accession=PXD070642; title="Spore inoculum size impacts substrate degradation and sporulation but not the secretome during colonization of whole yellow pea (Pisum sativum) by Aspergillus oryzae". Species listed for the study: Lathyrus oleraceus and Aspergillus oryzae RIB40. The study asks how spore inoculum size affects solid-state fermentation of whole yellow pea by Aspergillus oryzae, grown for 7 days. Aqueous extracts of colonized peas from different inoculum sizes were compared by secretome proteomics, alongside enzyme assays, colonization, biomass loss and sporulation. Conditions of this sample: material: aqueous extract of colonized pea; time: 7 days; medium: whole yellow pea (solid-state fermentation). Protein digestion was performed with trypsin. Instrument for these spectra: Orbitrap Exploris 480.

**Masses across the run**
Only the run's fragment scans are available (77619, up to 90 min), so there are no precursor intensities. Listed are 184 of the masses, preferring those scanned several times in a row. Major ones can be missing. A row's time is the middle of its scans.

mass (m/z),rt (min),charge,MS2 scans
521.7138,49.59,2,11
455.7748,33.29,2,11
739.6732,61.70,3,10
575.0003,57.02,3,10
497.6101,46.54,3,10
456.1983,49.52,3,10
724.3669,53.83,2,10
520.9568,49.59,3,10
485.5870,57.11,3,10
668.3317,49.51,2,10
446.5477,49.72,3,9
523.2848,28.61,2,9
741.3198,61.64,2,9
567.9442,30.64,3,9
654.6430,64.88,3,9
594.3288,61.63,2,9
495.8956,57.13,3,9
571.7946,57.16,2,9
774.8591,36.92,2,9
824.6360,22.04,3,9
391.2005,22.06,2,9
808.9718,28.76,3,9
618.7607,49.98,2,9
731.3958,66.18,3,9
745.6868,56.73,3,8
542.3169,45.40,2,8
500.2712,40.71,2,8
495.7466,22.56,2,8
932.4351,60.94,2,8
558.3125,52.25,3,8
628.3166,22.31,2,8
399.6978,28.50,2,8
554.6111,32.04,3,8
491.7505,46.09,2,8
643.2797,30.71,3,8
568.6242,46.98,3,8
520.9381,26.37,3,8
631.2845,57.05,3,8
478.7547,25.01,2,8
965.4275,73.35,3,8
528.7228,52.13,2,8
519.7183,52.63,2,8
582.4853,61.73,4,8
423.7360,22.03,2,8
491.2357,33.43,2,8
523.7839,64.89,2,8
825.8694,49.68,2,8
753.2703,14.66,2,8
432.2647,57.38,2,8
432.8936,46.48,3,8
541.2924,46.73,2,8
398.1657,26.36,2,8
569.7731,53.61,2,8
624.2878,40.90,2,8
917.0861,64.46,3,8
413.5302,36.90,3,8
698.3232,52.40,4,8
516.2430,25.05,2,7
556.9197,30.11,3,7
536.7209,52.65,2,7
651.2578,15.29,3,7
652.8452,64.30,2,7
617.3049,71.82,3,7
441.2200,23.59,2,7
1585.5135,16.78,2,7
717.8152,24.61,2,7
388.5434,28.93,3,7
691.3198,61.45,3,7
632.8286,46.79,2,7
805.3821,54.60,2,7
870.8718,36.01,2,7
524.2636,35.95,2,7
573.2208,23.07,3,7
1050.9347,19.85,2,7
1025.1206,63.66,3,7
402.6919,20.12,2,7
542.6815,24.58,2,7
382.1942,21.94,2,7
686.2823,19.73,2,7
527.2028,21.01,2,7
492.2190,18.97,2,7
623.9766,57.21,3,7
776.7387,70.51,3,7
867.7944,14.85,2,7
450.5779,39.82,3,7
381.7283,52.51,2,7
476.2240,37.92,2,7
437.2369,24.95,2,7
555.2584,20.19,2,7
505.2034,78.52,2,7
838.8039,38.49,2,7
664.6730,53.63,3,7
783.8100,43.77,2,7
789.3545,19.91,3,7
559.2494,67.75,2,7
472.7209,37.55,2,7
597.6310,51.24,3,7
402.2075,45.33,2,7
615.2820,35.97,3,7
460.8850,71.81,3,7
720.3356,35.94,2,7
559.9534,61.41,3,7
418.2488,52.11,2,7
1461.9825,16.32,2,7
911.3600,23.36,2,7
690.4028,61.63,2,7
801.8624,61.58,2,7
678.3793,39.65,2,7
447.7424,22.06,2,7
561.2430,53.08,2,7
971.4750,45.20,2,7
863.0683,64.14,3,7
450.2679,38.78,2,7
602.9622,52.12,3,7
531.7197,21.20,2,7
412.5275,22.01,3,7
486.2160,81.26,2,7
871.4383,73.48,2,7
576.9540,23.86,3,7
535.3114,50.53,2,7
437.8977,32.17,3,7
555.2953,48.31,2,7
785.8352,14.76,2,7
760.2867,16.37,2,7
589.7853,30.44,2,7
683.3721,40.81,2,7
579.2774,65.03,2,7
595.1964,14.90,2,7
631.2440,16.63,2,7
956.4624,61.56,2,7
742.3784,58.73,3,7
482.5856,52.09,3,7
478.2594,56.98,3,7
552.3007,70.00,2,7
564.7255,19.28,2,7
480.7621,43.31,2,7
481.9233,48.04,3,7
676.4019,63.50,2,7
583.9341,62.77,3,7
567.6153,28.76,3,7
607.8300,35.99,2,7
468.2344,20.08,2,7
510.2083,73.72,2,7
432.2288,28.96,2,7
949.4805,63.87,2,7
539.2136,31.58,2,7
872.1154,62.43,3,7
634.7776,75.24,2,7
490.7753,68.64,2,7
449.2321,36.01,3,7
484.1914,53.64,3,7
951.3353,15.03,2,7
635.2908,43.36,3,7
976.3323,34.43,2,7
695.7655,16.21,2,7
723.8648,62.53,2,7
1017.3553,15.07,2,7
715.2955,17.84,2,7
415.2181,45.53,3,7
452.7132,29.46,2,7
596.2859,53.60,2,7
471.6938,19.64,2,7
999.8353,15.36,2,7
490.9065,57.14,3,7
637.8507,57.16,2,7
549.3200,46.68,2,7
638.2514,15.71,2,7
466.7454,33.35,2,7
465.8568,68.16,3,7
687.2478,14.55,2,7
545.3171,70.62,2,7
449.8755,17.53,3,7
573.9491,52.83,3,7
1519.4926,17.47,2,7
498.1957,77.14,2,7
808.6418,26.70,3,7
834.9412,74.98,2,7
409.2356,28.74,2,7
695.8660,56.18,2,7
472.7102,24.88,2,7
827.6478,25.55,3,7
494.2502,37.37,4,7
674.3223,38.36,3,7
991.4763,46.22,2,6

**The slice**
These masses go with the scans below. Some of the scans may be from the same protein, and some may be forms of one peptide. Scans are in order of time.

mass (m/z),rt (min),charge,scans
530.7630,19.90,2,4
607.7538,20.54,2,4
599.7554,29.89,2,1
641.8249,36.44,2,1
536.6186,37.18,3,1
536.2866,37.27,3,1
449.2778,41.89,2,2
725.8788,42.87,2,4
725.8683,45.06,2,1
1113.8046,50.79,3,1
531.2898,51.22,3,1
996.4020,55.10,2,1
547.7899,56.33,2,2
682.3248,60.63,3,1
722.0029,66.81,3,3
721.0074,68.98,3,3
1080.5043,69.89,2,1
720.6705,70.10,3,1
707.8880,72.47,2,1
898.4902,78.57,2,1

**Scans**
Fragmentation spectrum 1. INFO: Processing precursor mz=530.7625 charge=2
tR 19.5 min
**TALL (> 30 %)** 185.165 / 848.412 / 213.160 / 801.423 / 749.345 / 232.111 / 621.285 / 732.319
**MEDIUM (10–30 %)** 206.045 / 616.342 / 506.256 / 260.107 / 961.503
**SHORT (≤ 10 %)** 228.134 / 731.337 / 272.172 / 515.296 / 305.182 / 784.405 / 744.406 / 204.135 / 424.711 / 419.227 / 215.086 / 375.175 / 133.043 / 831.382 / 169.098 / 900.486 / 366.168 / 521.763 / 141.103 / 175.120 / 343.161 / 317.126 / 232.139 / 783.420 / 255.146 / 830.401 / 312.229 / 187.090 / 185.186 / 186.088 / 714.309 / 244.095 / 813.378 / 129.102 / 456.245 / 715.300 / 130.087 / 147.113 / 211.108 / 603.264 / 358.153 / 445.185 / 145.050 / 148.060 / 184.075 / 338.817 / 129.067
Annotation: 133.043 -> a1 | 175.120 -> y1 | 232.111 -> a2 | 255.146 -> y2-NH3 | 260.107 -> b2 | 272.172 -> y2 | 317.126 -> b3 | 445.185 -> b4 | 515.296 -> y5 | 521.763 -> p-H2O 2+ | 603.264 -> b6 | 616.342 -> y6 | 744.406 -> y7 | 783.420 -> y8-H2O | 784.405 -> y8-NH3 | 801.423 -> y8 | 900.486 -> y9
Peptide: C[Carbamidomethyl]VGQTGSVPR
Assignment confidence: very high, 99%
Close rivals: none close
From: Probable beta-glucosidase A (bglA, Q2UUD6)
Likely interfering peptide: VLVQDSNTGK (2+, m/z 530.79): 147.113 -> y1 | 204.135 -> y2 | 213.160 -> b2 | 305.182 -> y3 | 312.229 -> b3 | 419.227 -> y4 | 506.256 -> y5 | 621.285 -> y6 | 749.345 -> y7 | 848.412 -> y8 | 961.503 -> y9

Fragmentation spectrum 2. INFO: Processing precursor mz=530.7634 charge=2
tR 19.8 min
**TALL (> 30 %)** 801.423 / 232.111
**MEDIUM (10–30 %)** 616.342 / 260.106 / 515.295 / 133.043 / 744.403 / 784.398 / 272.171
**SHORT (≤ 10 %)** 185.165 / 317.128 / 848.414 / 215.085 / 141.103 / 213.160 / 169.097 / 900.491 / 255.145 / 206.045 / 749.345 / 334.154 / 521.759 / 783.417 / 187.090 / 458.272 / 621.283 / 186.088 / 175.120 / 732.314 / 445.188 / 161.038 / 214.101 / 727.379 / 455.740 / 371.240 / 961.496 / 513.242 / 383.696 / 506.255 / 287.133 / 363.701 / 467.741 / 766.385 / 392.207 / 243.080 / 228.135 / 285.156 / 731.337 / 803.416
Same precursor as scan 1 and at about the same time. The peaks in common include scan 1's b4, y1, y2, y5, y6, y7, y8 and y9.
Annotation: 133.043 -> a1 | 175.120 -> y1 | 186.088 -> GQ internal | 232.111 -> a2 | 255.145 -> y2-NH3 | 260.106 -> b2 | 272.171 -> y2 | 285.156 -> VGQ internal | 287.133 -> GQT internal | 317.128 -> b3 | 363.701 -> y7-H2O 2+ | 371.240 -> y3 | 392.207 -> y8-H2O 2+ | 445.188 -> b4 | 458.272 -> y4 | 515.295 -> y5 | 521.759 -> p-H2O 2+ | 616.342 -> y6 | 727.379 -> y7-NH3 | 744.403 -> y7 | 783.417 -> y8-H2O | 784.398 -> y8-NH3 | 801.423 -> y8 | 900.491 -> y9
Peptide: C[Carbamidomethyl]VGQTGSVPR
Assignment confidence: very high, 99%
Close rivals: none close
From: Probable beta-glucosidase A (bglA, Q2UUD6)
Likely interfering peptide: VLVQDSNTGK (2+, m/z 530.79): 213.160 -> b2 | 506.255 -> y5 | 621.283 -> y6 | 749.345 -> y7 | 848.414 -> y8 | 961.496 -> y9

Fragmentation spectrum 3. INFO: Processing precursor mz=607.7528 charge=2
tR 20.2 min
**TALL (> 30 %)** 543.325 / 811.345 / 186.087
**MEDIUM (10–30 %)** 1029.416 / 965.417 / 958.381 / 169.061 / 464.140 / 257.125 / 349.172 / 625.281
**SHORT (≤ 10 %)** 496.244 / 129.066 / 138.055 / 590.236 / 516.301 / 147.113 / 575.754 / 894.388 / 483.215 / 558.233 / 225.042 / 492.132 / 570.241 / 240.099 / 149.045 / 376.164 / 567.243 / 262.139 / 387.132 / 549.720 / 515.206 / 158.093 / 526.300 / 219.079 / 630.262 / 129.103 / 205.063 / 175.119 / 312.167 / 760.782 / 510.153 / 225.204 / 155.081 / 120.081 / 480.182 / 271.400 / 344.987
Annotation: 120.081 -> imm. F | 129.103 -> y1-H2O | 147.113 -> y1 | 158.093 -> a2 | 169.061 -> b2-NH3 | 186.087 -> b2 | 205.063 -> M[Oxidation]G internal | 219.079 -> AM[Oxidation] internal | 240.099 -> b3-NH3 | 257.125 -> b3 | 262.139 -> y2 | 349.172 -> y3 | 387.132 -> b4-NH3 | 496.244 -> y4 | 570.241 -> y10-H2O 2+ | 575.754 -> p-CH4SO 2+ | 625.281 -> y5 | 811.345 -> y7 | 894.388 -> y8-CH4SO | 958.381 -> y8 | 965.417 -> y9-CH4SO | 1029.416 -> y9
Peptide: GQAM[Oxidation]GEEFSDK
Assignment confidence: very high, 99%
Close rivals: none close
From: Probable beta-glucosidase A (bglA, Q2UUD6)

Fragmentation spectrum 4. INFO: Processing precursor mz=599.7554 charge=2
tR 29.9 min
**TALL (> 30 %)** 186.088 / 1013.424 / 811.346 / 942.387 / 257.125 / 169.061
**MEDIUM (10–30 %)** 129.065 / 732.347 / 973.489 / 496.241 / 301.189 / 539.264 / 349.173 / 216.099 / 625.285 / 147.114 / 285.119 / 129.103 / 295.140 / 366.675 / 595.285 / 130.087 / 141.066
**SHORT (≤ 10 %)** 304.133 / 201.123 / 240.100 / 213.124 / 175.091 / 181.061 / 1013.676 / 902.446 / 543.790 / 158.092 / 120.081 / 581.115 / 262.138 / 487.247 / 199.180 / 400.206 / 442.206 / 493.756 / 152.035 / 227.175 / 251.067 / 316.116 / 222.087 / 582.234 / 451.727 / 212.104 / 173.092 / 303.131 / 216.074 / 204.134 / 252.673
Relative to scan 3, the neutral mass is about 15.99 Da lighter. The peaks in common include scan 3's b2, b3, y1, y2, y3, y4, y5 and y7. Moved by the same mass: scan 3's y8 to 942.387, y9 to 1013.424.
Annotation: 120.081 -> imm. F | 129.103 -> y1-H2O | 130.087 -> y1-NH3 | 147.114 -> y1 | 158.092 -> a2 | 169.061 -> b2-NH3 | 186.088 -> b2 | 240.100 -> b3-NH3 | 257.125 -> b3 | 262.138 -> y2 | 316.116 -> GEE internal | 349.173 -> y3 | 496.241 -> y4 | 625.285 -> y5 | 811.346 -> y7 | 942.387 -> y8 | 1013.424 -> y9
Peptide: GQAMGEEFSDK
Assignment confidence: very high, 99%
Close rivals: none close
From: Probable beta-glucosidase A (bglA, Q2UUD6)

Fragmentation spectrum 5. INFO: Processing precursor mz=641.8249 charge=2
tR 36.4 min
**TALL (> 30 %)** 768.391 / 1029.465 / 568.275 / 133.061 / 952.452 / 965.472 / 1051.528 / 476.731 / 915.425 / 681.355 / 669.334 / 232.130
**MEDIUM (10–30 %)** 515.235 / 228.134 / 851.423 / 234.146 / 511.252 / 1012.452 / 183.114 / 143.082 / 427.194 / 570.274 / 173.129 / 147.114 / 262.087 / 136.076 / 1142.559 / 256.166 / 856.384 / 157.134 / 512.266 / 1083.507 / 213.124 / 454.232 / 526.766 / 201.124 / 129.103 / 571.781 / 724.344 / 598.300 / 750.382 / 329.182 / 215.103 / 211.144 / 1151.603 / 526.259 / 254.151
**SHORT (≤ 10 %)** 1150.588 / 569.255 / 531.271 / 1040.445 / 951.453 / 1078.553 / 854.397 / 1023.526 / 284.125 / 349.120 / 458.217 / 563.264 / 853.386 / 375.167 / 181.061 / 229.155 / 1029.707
Annotation: 133.061 -> y1 | 136.076 -> imm. Y | 215.103 -> y2-NH3 | 232.130 -> y2 | 284.125 -> PGE internal | 476.731 -> b9 2+ | 526.259 -> b10 2+ | 526.766 -> b10 2+ M+1 | 598.300 -> b5 | 669.334 -> b6 | 952.452 -> b9 | 1023.526 -> a10 | 1051.528 -> b10 | 1150.588 -> b11
Peptide: VPTYHAPGEVVN
Assignment confidence: low, 55%
Close rivals: VTPYHAPGEVVN (very low, 10%)
The peaks leave doubt about the order of one residue pair.
From: DNA, SC001 (AO090001000447, Q2UNA0), if the peptide is right

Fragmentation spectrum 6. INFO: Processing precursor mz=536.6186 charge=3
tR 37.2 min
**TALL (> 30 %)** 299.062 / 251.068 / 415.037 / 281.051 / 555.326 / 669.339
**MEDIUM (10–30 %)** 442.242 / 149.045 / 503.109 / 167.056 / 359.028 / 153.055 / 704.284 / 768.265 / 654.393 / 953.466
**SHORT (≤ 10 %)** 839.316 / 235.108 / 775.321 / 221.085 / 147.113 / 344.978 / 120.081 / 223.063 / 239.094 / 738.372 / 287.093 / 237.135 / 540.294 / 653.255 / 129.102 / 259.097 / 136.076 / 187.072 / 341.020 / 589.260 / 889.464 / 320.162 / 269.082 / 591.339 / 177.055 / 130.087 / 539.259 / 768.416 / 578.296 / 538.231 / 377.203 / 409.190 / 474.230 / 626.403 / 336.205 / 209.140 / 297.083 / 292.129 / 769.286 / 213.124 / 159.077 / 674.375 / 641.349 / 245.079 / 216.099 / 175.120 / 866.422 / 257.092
Annotation: 129.102 -> y1-H2O | 130.087 -> y1-NH3 | 147.113 -> y1 | 237.135 -> y4-NH3 2+ | 377.203 -> y3 | 442.242 -> b4 | 555.326 -> b5 | 591.339 -> y5 | 626.403 -> a6 | 654.393 -> b6 | 674.375 -> y6-CH4SO | 738.372 -> y6 | 866.422 -> y7 | 889.464 -> y8-CH4SO | 953.466 -> y8
Peptide: RAVDIVSQM[Oxidation]TLTEK as its M+1 isotope
Assignment confidence: very high, 99%
Close rivals: none close
From: Probable beta-glucosidase A (bglA, Q2UUD6)

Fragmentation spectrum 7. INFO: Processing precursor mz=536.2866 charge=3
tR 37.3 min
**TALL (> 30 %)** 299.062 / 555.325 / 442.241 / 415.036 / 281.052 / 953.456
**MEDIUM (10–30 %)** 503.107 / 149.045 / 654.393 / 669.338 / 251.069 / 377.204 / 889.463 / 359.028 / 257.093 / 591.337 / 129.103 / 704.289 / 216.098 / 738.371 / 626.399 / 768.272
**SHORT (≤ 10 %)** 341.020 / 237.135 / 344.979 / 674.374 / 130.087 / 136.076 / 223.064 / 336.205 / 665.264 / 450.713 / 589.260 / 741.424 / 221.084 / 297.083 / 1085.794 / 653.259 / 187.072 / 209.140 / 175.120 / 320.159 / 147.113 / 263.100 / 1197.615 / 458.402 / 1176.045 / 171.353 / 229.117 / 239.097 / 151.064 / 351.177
Annotation: 129.103 -> y1-H2O | 130.087 -> y1-NH3 | 147.113 -> y1 | 237.135 -> y4-NH3 2+ | 377.204 -> y3 | 442.241 -> b4 | 555.325 -> b5 | 591.337 -> y5 | 626.399 -> a6 | 654.393 -> b6 | 674.374 -> y6-CH4SO | 738.371 -> y6 | 741.424 -> b7 | 889.463 -> y8-CH4SO | 953.456 -> y8
Peptide: RAVDIVSQM[Oxidation]TLTEK
Assignment confidence: very high, 99%
Close rivals: none close
From: Probable beta-glucosidase A (bglA, Q2UUD6)

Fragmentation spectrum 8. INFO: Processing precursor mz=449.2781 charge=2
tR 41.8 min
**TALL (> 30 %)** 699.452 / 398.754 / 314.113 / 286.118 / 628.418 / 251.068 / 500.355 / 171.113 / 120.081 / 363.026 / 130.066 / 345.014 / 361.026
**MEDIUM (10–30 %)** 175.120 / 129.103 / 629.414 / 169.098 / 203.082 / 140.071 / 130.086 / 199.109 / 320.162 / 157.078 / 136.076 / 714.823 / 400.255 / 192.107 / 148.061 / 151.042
Annotation: 171.113 -> a2 | 175.120 -> y1 | 199.109 -> b2 | 398.754 -> y7 2+ | 500.355 -> y4 | 628.418 -> y5 | 699.452 -> y6
Peptide: TPAQVLLR
Assignment confidence: high, 90%
Close rivals: none close
From: Probable NAD(P)H-dependent D-xylose reductase xyl1 (xyl1, Q2UKD0)

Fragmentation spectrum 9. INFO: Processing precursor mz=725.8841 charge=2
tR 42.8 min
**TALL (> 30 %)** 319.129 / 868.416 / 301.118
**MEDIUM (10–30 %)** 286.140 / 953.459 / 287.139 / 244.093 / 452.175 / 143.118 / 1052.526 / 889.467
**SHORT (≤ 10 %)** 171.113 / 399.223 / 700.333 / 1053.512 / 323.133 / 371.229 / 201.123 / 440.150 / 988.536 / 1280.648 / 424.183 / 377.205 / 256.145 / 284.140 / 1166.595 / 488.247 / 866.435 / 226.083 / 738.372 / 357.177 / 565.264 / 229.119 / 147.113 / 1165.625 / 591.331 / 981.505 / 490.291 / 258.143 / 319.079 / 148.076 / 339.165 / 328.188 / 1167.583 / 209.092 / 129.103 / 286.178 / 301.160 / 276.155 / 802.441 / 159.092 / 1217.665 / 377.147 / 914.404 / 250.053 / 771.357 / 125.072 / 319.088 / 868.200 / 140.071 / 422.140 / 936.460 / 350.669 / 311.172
Compared with scan 7, this peptide measures about 156.08 Da lighter. Recurring here: that scan's y1, y3, y5, y6 and y8.
Annotation: 129.103 -> y1-H2O | 143.118 -> a2 | 147.113 -> y1 | 171.113 -> b2 | 258.143 -> a3 | 276.155 -> y2 | 286.140 -> b3 | 328.188 -> VDI internal | 371.229 -> a4 | 377.147 -> QM[Oxidation]T internal | 377.205 -> y3 | 399.223 -> b4 | 490.291 -> y4 | 591.331 -> y5 | 738.372 -> y6 | 866.435 -> y7 | 889.467 -> y8-CH4SO | 953.459 -> y8 | 988.536 -> y9-CH4SO | 1052.526 -> y9 | 1165.625 -> y10 | 1280.648 -> y11
Peptide: AVDIVSQM[Oxidation]TLTEK
Assignment confidence: high, 90%
Close rivals: none close
From: Probable beta-glucosidase A (bglA, Q2UUD6)

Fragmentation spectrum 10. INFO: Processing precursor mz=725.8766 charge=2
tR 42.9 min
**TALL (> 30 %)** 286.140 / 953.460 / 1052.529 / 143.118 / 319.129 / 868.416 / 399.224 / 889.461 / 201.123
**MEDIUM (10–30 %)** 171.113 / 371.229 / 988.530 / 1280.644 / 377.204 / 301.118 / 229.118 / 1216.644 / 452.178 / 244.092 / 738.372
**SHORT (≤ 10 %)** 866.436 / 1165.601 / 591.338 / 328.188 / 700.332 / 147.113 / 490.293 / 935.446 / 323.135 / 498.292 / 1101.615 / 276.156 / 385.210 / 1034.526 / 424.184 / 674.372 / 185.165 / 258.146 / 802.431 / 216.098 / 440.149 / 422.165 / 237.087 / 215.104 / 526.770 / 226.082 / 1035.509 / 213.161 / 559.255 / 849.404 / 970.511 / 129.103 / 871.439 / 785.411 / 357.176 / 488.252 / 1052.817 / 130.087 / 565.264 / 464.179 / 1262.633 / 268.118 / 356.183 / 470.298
Same precursor as scan 9 and at about the same time. Shared peaks include that scan's y4, y5, y6, y7, y8, y9, y10 and y11.
Annotation: 129.103 -> y1-H2O | 130.087 -> y1-NH3 | 143.118 -> a2 | 147.113 -> y1 | 171.113 -> b2 | 185.165 -> IV-CO internal | 201.123 -> DI-CO internal | 213.161 -> IV internal | 215.104 -> VD internal | 216.098 -> SQ internal | 229.118 -> DI internal | 258.146 -> a3 | 276.156 -> y2 | 286.140 -> b3 | 328.188 -> VDI internal | 371.229 -> a4 | 377.204 -> y3 | 399.224 -> b4 | 464.179 -> SQM[Oxidation]T internal | 470.298 -> a5 | 490.293 -> y4 | 498.292 -> b5 | 526.770 -> y9 2+ | 591.338 -> y5 | 674.372 -> y6-CH4SO | 738.372 -> y6 | 802.431 -> y7-CH4SO | 849.404 -> y7-NH3 | 866.436 -> y7 | 889.461 -> y8-CH4SO | 935.446 -> y8-H2O | 953.460 -> y8 | 988.530 -> y9-CH4SO | 1034.526 -> y9-H2O | 1035.509 -> y9-NH3 | 1052.529 -> y9 | 1101.615 -> y10-CH4SO | 1165.601 -> y10 | 1216.644 -> y11-CH4SO | 1262.633 -> y11-H2O | 1280.644 -> y11
Peptide: AVDIVSQM[Oxidation]TLTEK
Assignment confidence: very high, 99%
Close rivals: none close
From: Probable beta-glucosidase A (bglA, Q2UUD6)

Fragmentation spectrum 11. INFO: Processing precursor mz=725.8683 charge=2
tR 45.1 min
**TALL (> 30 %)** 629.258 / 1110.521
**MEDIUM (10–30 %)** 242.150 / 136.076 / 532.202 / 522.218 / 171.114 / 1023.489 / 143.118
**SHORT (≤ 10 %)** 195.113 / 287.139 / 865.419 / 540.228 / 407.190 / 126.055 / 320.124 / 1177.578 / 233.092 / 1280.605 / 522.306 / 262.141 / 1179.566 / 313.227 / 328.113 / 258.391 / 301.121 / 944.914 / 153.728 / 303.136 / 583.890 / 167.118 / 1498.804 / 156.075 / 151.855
Annotation: 143.118 -> a2 | 171.114 -> b2 | 242.150 -> b3 | 522.306 -> y4 | 865.419 -> y8 | 1023.489 -> y10 | 1110.521 -> y11
Peptide: AVAVSGTGNGDSFLR
Assignment confidence: high, 90%
Close rivals: none close
From: DNA, SC003 (AO090003000216, Q2ULY7)

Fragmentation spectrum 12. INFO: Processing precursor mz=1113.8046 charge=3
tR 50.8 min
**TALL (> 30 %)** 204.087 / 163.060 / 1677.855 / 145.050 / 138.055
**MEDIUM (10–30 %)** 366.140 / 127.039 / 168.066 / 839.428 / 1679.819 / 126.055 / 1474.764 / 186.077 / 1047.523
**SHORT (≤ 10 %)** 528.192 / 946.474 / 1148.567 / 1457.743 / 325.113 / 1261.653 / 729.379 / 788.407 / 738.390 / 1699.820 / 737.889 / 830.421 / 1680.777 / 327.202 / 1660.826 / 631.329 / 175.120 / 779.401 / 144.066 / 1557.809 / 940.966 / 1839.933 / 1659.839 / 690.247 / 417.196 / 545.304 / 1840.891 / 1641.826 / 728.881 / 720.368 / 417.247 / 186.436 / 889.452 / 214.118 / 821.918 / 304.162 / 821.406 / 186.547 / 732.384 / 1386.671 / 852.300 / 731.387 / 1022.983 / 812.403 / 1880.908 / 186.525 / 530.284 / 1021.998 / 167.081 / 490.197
Annotation: 138.055 -> oxonium HexNAc fragment | 144.066 -> oxonium HexNAc fragment | 168.066 -> oxonium HexNAc-2H2O | 175.120 -> y1 | 186.077 -> oxonium HexNAc-H2O | 204.087 -> oxonium HexNAc | 214.118 -> b2 | 304.162 -> y2 | 327.202 -> b3 | 366.140 -> oxonium HexHexNAc | 417.247 -> y3 | 528.192 -> oxonium Hex2HexNAc | 545.304 -> y4 | 631.329 -> y11 2+ | 731.387 -> y5 | 737.889 -> Y0 2+ | 738.390 -> Y0 2+ M+1 | 788.407 -> y6 | 839.428 -> Y1 2+ | 889.452 -> y7 | 940.966 -> Y2 2+ | 946.474 -> y8 | 1021.998 -> Y3 2+ | 1047.523 -> y9 | 1148.567 -> y10 | 1261.653 -> y11 | 1474.764 -> Y0 | 1677.855 -> Y1 | 1880.908 -> Y2
Peptide: VN[Glycan:HexNAc2Hex9]LTTGTGWQLER
Assignment confidence: high, 90%
Close rivals: none close
From: Probable beta-glucosidase A (bglA, Q2UUD6)

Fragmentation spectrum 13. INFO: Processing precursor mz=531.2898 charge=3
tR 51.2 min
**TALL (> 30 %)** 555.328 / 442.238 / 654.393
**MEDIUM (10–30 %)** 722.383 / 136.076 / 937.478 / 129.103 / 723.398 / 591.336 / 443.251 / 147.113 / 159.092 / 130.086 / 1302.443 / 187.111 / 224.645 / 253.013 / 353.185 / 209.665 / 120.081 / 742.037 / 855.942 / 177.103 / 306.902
Annotation: 129.103 -> y1-H2O | 130.086 -> y1-NH3 | 147.113 -> y1 | 353.185 -> y6-NH3 2+ | 442.238 -> b4 | 555.328 -> b5 | 591.336 -> y5 | 654.393 -> b6 | 722.383 -> y6 | 937.478 -> y8
Peptide: RAVDIVSQMTLTEK as its M+1 isotope
Assignment confidence: high, 90%
Close rivals: none close
From: Probable beta-glucosidase A (bglA, Q2UUD6)

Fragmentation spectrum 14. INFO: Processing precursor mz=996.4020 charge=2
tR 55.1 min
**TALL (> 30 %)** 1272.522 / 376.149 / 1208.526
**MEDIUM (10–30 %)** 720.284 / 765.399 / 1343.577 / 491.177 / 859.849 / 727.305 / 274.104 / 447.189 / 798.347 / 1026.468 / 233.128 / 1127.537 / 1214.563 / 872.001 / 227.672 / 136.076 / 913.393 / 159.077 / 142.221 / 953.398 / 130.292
Annotation: 136.076 -> imm. Y | 159.077 -> b2 | 274.104 -> b3 | 376.149 -> DPY internal | 447.189 -> ADPY internal | 491.177 -> DPYD internal | 720.284 -> b7 | 727.305 -> y6 | 798.347 -> y7 | 859.849 -> y15 2+ | 1208.526 -> y11-CH4SO | 1272.522 -> y11
Peptide: SADPYDAPDFDAGFM[Oxidation]NDK
Assignment confidence: high, 90%
Close rivals: none close
From: DNA, SC001 (AO090001000447, Q2UNA0)

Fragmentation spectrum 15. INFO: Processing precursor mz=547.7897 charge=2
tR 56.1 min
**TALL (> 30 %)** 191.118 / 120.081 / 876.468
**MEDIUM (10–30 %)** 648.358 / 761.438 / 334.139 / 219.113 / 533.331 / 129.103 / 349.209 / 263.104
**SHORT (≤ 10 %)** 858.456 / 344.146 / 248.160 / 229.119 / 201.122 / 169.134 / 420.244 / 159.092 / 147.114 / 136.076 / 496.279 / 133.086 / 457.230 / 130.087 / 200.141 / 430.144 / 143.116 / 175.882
Annotation: 120.081 -> imm. F | 129.103 -> y1-H2O | 130.087 -> y1-NH3 | 147.114 -> y1 | 191.118 -> a2 | 201.122 -> DL-CO internal | 219.113 -> b2 | 229.119 -> DL internal | 248.160 -> y2 | 263.104 -> FD internal | 334.139 -> b3 | 344.146 -> DLD internal | 349.209 -> y3 | 420.244 -> y4 | 457.230 -> DLDL internal | 533.331 -> y5 | 648.358 -> y6 | 761.438 -> y7 | 858.456 -> y8-H2O | 876.468 -> y8
Peptide: AFDLDLATTK
Assignment confidence: very high, 99%
Close rivals: none close
From: DNA, SC001 (AO090001000447, Q2UNA0)

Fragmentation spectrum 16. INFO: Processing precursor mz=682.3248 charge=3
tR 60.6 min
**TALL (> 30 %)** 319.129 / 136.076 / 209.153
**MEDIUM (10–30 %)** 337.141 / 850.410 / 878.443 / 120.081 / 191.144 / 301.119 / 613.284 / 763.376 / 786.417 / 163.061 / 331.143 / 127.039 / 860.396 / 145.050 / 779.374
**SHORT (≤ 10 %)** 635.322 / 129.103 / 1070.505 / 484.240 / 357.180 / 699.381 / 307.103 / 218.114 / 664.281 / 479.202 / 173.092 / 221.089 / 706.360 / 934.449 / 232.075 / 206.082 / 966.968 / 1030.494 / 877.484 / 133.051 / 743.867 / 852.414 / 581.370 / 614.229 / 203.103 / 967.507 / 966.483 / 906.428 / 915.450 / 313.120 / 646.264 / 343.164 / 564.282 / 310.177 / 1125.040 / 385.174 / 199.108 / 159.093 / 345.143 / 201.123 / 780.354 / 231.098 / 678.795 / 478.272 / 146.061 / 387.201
Annotation: 136.076 -> imm. Y | 232.075 -> b2 | 331.143 -> b3 | 387.201 -> y3-CH4SO | 564.282 -> y4 | 635.322 -> y5 | 699.381 -> y7-CH4SO | 706.360 -> y6 | 763.376 -> y7 | 786.417 -> y8-CH4SO | 850.410 -> y8 | 860.396 -> b8 | 906.428 -> y17 2+ | 1030.494 -> b10 | 1070.505 -> y10
Peptide: C[Carbamidomethyl]AVLTAEDLGYSGAALEM[Oxidation]R as its M+2 isotope
Assignment confidence: very high, 99%
Close rivals: none close
From: DNA, SC001 (AO090001000447, Q2UNA0)

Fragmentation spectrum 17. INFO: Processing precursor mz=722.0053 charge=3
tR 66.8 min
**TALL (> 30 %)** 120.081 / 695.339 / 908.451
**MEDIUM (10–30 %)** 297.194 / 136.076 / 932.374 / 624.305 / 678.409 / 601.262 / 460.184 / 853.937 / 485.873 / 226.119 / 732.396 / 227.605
Annotation: 120.081 -> imm. F | 136.076 -> imm. Y | 226.119 -> PAG internal | 624.305 -> y5 | 695.339 -> y6 | 908.451 -> y8 | 932.374 -> b8
Peptide: FSDYNSAFPAGVNVAATW[Trp->Kynurenin]DK
Assignment confidence: very low, 35%
Close rivals: none close
From: Probable beta-glucosidase A (bglA, Q2UUD6), if the peptide is right

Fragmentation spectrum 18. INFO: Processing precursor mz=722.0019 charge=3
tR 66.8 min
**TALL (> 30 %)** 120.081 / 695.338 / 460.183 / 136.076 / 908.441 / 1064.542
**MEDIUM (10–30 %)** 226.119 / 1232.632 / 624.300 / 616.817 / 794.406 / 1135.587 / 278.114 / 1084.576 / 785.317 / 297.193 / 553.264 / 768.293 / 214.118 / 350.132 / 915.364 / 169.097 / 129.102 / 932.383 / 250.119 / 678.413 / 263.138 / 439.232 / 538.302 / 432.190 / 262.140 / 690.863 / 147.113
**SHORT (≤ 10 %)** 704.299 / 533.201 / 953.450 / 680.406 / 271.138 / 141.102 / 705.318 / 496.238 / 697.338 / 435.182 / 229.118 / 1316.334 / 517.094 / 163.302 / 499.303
Annotation: 120.081 -> imm. F | 129.102 -> y1-H2O | 136.076 -> imm. Y | 141.102 -> PA-CO internal | 147.113 -> y1 | 169.097 -> PA internal | 214.118 -> VN internal | 226.119 -> PAG internal | 250.119 -> YN-CO internal | 262.140 -> y2 | 278.114 -> YN internal | 350.132 -> b3 | 435.182 -> y3-NH3 | 439.232 -> PAGVN internal | 538.302 -> PAGVNV internal | 553.264 -> y4 | 616.817 -> y12 2+ | 624.300 -> y5 | 695.338 -> y6 | 768.293 -> b7-NH3 | 785.317 -> b7 | 794.406 -> y7 | 908.441 -> y8 | 915.364 -> b8-NH3 | 932.383 -> b8 | 1064.542 -> y10 | 1135.587 -> y11 | 1232.632 -> y12
Peptide: FSDYNSAFPAGVNVAATW[Trp->Kynurenin]DK
Assignment confidence: high, 90%
Close rivals: none close
From: Probable beta-glucosidase A (bglA, Q2UUD6)

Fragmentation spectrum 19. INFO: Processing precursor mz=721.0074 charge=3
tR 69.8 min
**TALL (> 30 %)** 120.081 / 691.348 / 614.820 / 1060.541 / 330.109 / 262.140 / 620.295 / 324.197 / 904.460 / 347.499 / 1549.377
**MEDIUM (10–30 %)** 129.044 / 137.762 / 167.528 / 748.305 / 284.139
Annotation: 120.081 -> imm. F | 262.140 -> y2 | 614.820 -> y12 2+ | 620.295 -> y5 | 691.348 -> y6 | 904.460 -> y8 | 1060.541 -> y10
Peptide: FSDYNSAFPAGVNVAATWDK as its M+1 isotope
Assignment confidence: high, 90%
Close rivals: none close
From: Probable beta-glucosidase A (bglA, Q2UUD6)

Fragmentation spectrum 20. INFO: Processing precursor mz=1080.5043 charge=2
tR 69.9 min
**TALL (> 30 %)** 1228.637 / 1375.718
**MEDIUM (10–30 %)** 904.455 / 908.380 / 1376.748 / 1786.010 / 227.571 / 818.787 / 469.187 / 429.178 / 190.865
Annotation: 904.455 -> y8 | 1228.637 -> y12 | 1375.718 -> y13
Peptide: FSDYNSAFPAGVNVAATWDK
Assignment confidence: low, 60%
Close rivals: none close
From: Probable beta-glucosidase A (bglA, Q2UUD6), if the peptide is right

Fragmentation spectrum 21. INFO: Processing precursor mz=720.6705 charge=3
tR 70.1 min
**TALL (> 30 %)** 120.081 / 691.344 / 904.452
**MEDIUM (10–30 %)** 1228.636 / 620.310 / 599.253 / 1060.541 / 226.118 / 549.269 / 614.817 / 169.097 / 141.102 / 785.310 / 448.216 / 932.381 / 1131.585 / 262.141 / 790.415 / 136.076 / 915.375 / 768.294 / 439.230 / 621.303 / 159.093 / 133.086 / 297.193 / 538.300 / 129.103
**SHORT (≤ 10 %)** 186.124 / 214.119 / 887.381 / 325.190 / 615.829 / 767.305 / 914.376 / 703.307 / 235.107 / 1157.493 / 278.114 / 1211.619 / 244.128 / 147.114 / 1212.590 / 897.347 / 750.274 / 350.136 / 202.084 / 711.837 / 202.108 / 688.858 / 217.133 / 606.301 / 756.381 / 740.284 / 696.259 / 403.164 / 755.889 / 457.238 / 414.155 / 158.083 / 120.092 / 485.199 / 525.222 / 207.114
Relative to scan 18, the neutral mass is about 3.99 Da lighter. Shared peaks include scan 18's b3, b7, b8, y1 and y2. Moved by the same mass: scan 18's y4 to 549.269, y5 to 620.310, y6 to 691.344, y7 to 790.415, y8 to 904.452.
Annotation: 120.081 -> imm. F | 129.103 -> y1-H2O | 136.076 -> imm. Y | 141.102 -> PA-CO internal | 147.114 -> y1 | 159.093 -> imm. W | 169.097 -> PA internal | 186.124 -> VN-CO internal | 202.084 -> NS internal | 207.114 -> a2 | 214.119 -> VN internal | 226.118 -> PAG internal | 235.107 -> b2 | 244.128 -> y2-H2O | 262.141 -> y2 | 278.114 -> YN internal | 325.190 -> PAGV internal | 350.136 -> b3 | 403.164 -> TWD internal | 439.230 -> PAGVN internal | 448.216 -> y3 | 538.300 -> PAGVNV internal | 549.269 -> y4 | 606.301 -> y12-NH3 2+ | 614.817 -> y12 2+ | 620.310 -> y5 | 691.344 -> y6 | 696.259 -> b6-H2O | 767.305 -> b7-H2O | 768.294 -> b7-NH3 | 785.310 -> b7 | 790.415 -> y7 | 904.452 -> y8 | 914.376 -> b8-H2O | 932.381 -> b8 | 1060.541 -> y10 | 1131.585 -> y11 | 1157.493 -> b11 | 1211.619 -> y12-NH3 | 1228.636 -> y12
Peptide: FSDYNSAFPAGVNVAATWDK
Assignment confidence: very high, 99%
Close rivals: none close
From: Probable beta-glucosidase A (bglA, Q2UUD6)

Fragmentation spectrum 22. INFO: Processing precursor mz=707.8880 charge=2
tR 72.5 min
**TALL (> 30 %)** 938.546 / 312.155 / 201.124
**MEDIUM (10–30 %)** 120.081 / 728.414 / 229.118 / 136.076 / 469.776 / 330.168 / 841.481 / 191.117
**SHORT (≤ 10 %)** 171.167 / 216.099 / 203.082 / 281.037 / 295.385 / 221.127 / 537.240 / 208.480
Annotation: 120.081 -> imm. F | 201.124 -> a2 | 229.118 -> b2 | 312.155 -> b3-H2O | 330.168 -> b3 | 469.776 -> y9 2+ | 728.414 -> y7 | 841.481 -> y8 | 938.546 -> y9
Peptide: DITFPISIANAPR
Assignment confidence: high, 90%
Close rivals: none close
From: DNA, SC113 (AO090120000073, Q2U6W2)

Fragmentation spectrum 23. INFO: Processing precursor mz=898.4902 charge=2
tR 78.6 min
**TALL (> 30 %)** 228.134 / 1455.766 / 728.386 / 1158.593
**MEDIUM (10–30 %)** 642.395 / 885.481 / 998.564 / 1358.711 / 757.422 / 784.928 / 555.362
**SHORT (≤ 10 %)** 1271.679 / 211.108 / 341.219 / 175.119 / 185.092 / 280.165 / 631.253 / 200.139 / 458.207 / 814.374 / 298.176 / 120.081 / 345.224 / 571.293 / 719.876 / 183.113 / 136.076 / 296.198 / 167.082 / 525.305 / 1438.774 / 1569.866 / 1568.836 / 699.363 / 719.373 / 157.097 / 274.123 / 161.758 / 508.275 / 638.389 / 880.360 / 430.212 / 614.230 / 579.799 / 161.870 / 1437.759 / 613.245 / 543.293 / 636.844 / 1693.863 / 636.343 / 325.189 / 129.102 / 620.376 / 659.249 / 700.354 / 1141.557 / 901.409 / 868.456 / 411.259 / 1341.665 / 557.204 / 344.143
Annotation: 157.097 -> PS-CO internal | 167.082 -> PS-H2O internal | 175.119 -> y1 | 185.092 -> PS internal | 200.139 -> a2 | 211.108 -> b2-NH3 | 228.134 -> b2 | 274.123 -> LC[Carbamidomethyl] internal | 280.165 -> IPS-H2O internal | 298.176 -> IPS internal | 325.189 -> NIP internal | 341.219 -> b3 | 345.224 -> y3 | 411.259 -> IPSL internal | 458.207 -> PSLC[Carbamidomethyl] internal | 508.275 -> b5-NH3 | 525.305 -> b5 | 555.362 -> y5 | 571.293 -> y10-NH3 2+ | 579.799 -> y10 2+ | 620.376 -> b6-H2O | 636.343 -> y11 2+ | 636.844 -> y11 2+ M+1 | 638.389 -> b6 | 642.395 -> y6 | 719.373 -> y13-H2O 2+ | 719.876 -> y13-NH3 2+ | 728.386 -> y13 2+ | 757.422 -> y7 | 784.928 -> y14 2+ | 868.456 -> y8-NH3 | 885.481 -> y8 | 998.564 -> y9 | 1158.593 -> y10 | 1271.679 -> y11 | 1358.711 -> y12 | 1437.759 -> y13-H2O | 1438.774 -> y13-H2O M+1 | 1455.766 -> y13 | 1568.836 -> y14
Peptide: LNIPSLC[Carbamidomethyl]LQDSPLGIR
Assignment confidence: very high, 99%
Close rivals: none close
From: Probable beta-glucosidase A (bglA, Q2UUD6)

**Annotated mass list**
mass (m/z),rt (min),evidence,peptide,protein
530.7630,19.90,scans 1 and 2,C[Carbamidomethyl]VGQTGSVPR,bglA
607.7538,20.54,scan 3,GQAM[Oxidation]GEEFSDK,bglA
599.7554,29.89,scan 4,GQAMGEEFSDK,bglA
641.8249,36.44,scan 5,VPTYHAPGEVVN (uncertain),"DNA, SC001 (Q2UNA0), if the peptide is right"
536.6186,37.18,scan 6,RAVDIVSQM[Oxidation]TLTEK as its M+1 isotope,bglA
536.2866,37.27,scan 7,RAVDIVSQM[Oxidation]TLTEK,bglA
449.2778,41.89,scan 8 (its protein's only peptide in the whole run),TPAQVLLR,xyl1 (rests on one peptide)
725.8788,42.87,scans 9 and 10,AVDIVSQM[Oxidation]TLTEK,bglA
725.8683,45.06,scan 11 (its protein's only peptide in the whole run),AVAVSGTGNGDSFLR,"DNA, SC003 (Q2ULY7) (rests on one peptide)"
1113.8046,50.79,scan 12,VN[Glycan:HexNAc2Hex9]LTTGTGWQLER,bglA
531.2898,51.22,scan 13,RAVDIVSQMTLTEK as its M+1 isotope,bglA
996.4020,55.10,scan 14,SADPYDAPDFDAGFM[Oxidation]NDK,"DNA, SC001 (Q2UNA0)"
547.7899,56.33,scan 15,AFDLDLATTK,"DNA, SC001 (Q2UNA0)"
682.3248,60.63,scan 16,C[Carbamidomethyl]AVLTAEDLGYSGAALEM[Oxidation]R as its M+2 isotope,"DNA, SC001 (Q2UNA0)"
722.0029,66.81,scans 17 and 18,FSDYNSAFPAGVNVAATW[Trp->Kynurenin]DK,bglA
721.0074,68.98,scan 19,FSDYNSAFPAGVNVAATWDK as its M+1 isotope,bglA
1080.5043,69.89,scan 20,FSDYNSAFPAGVNVAATWDK (uncertain),"bglA, if the peptide is right"
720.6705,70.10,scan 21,FSDYNSAFPAGVNVAATWDK,bglA
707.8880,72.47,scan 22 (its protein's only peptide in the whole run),DITFPISIANAPR,"DNA, SC113 (Q2U6W2) (rests on one peptide)"
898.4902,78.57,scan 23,LNIPSLC[Carbamidomethyl]LQDSPLGIR,bglA

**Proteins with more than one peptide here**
- Scans 1, 2, 3, 4, 6, 7, 9, 10, 12, 13, 18, 19, 21 and 23: 7 peptides of Probable beta-glucosidase A (bglA, Q2UUD6). These scans cover residues 47-119 and 126-136 of its 861 residues. Scans 17 and 20 may belong here too.
- Scans 14, 15 and 16: 3 peptides of DNA, SC001 (AO090001000447, Q2UNA0). These scans cover residues 451-468, 510-519 and 667-685 of its 701 residues. Scan 5 may belong here too.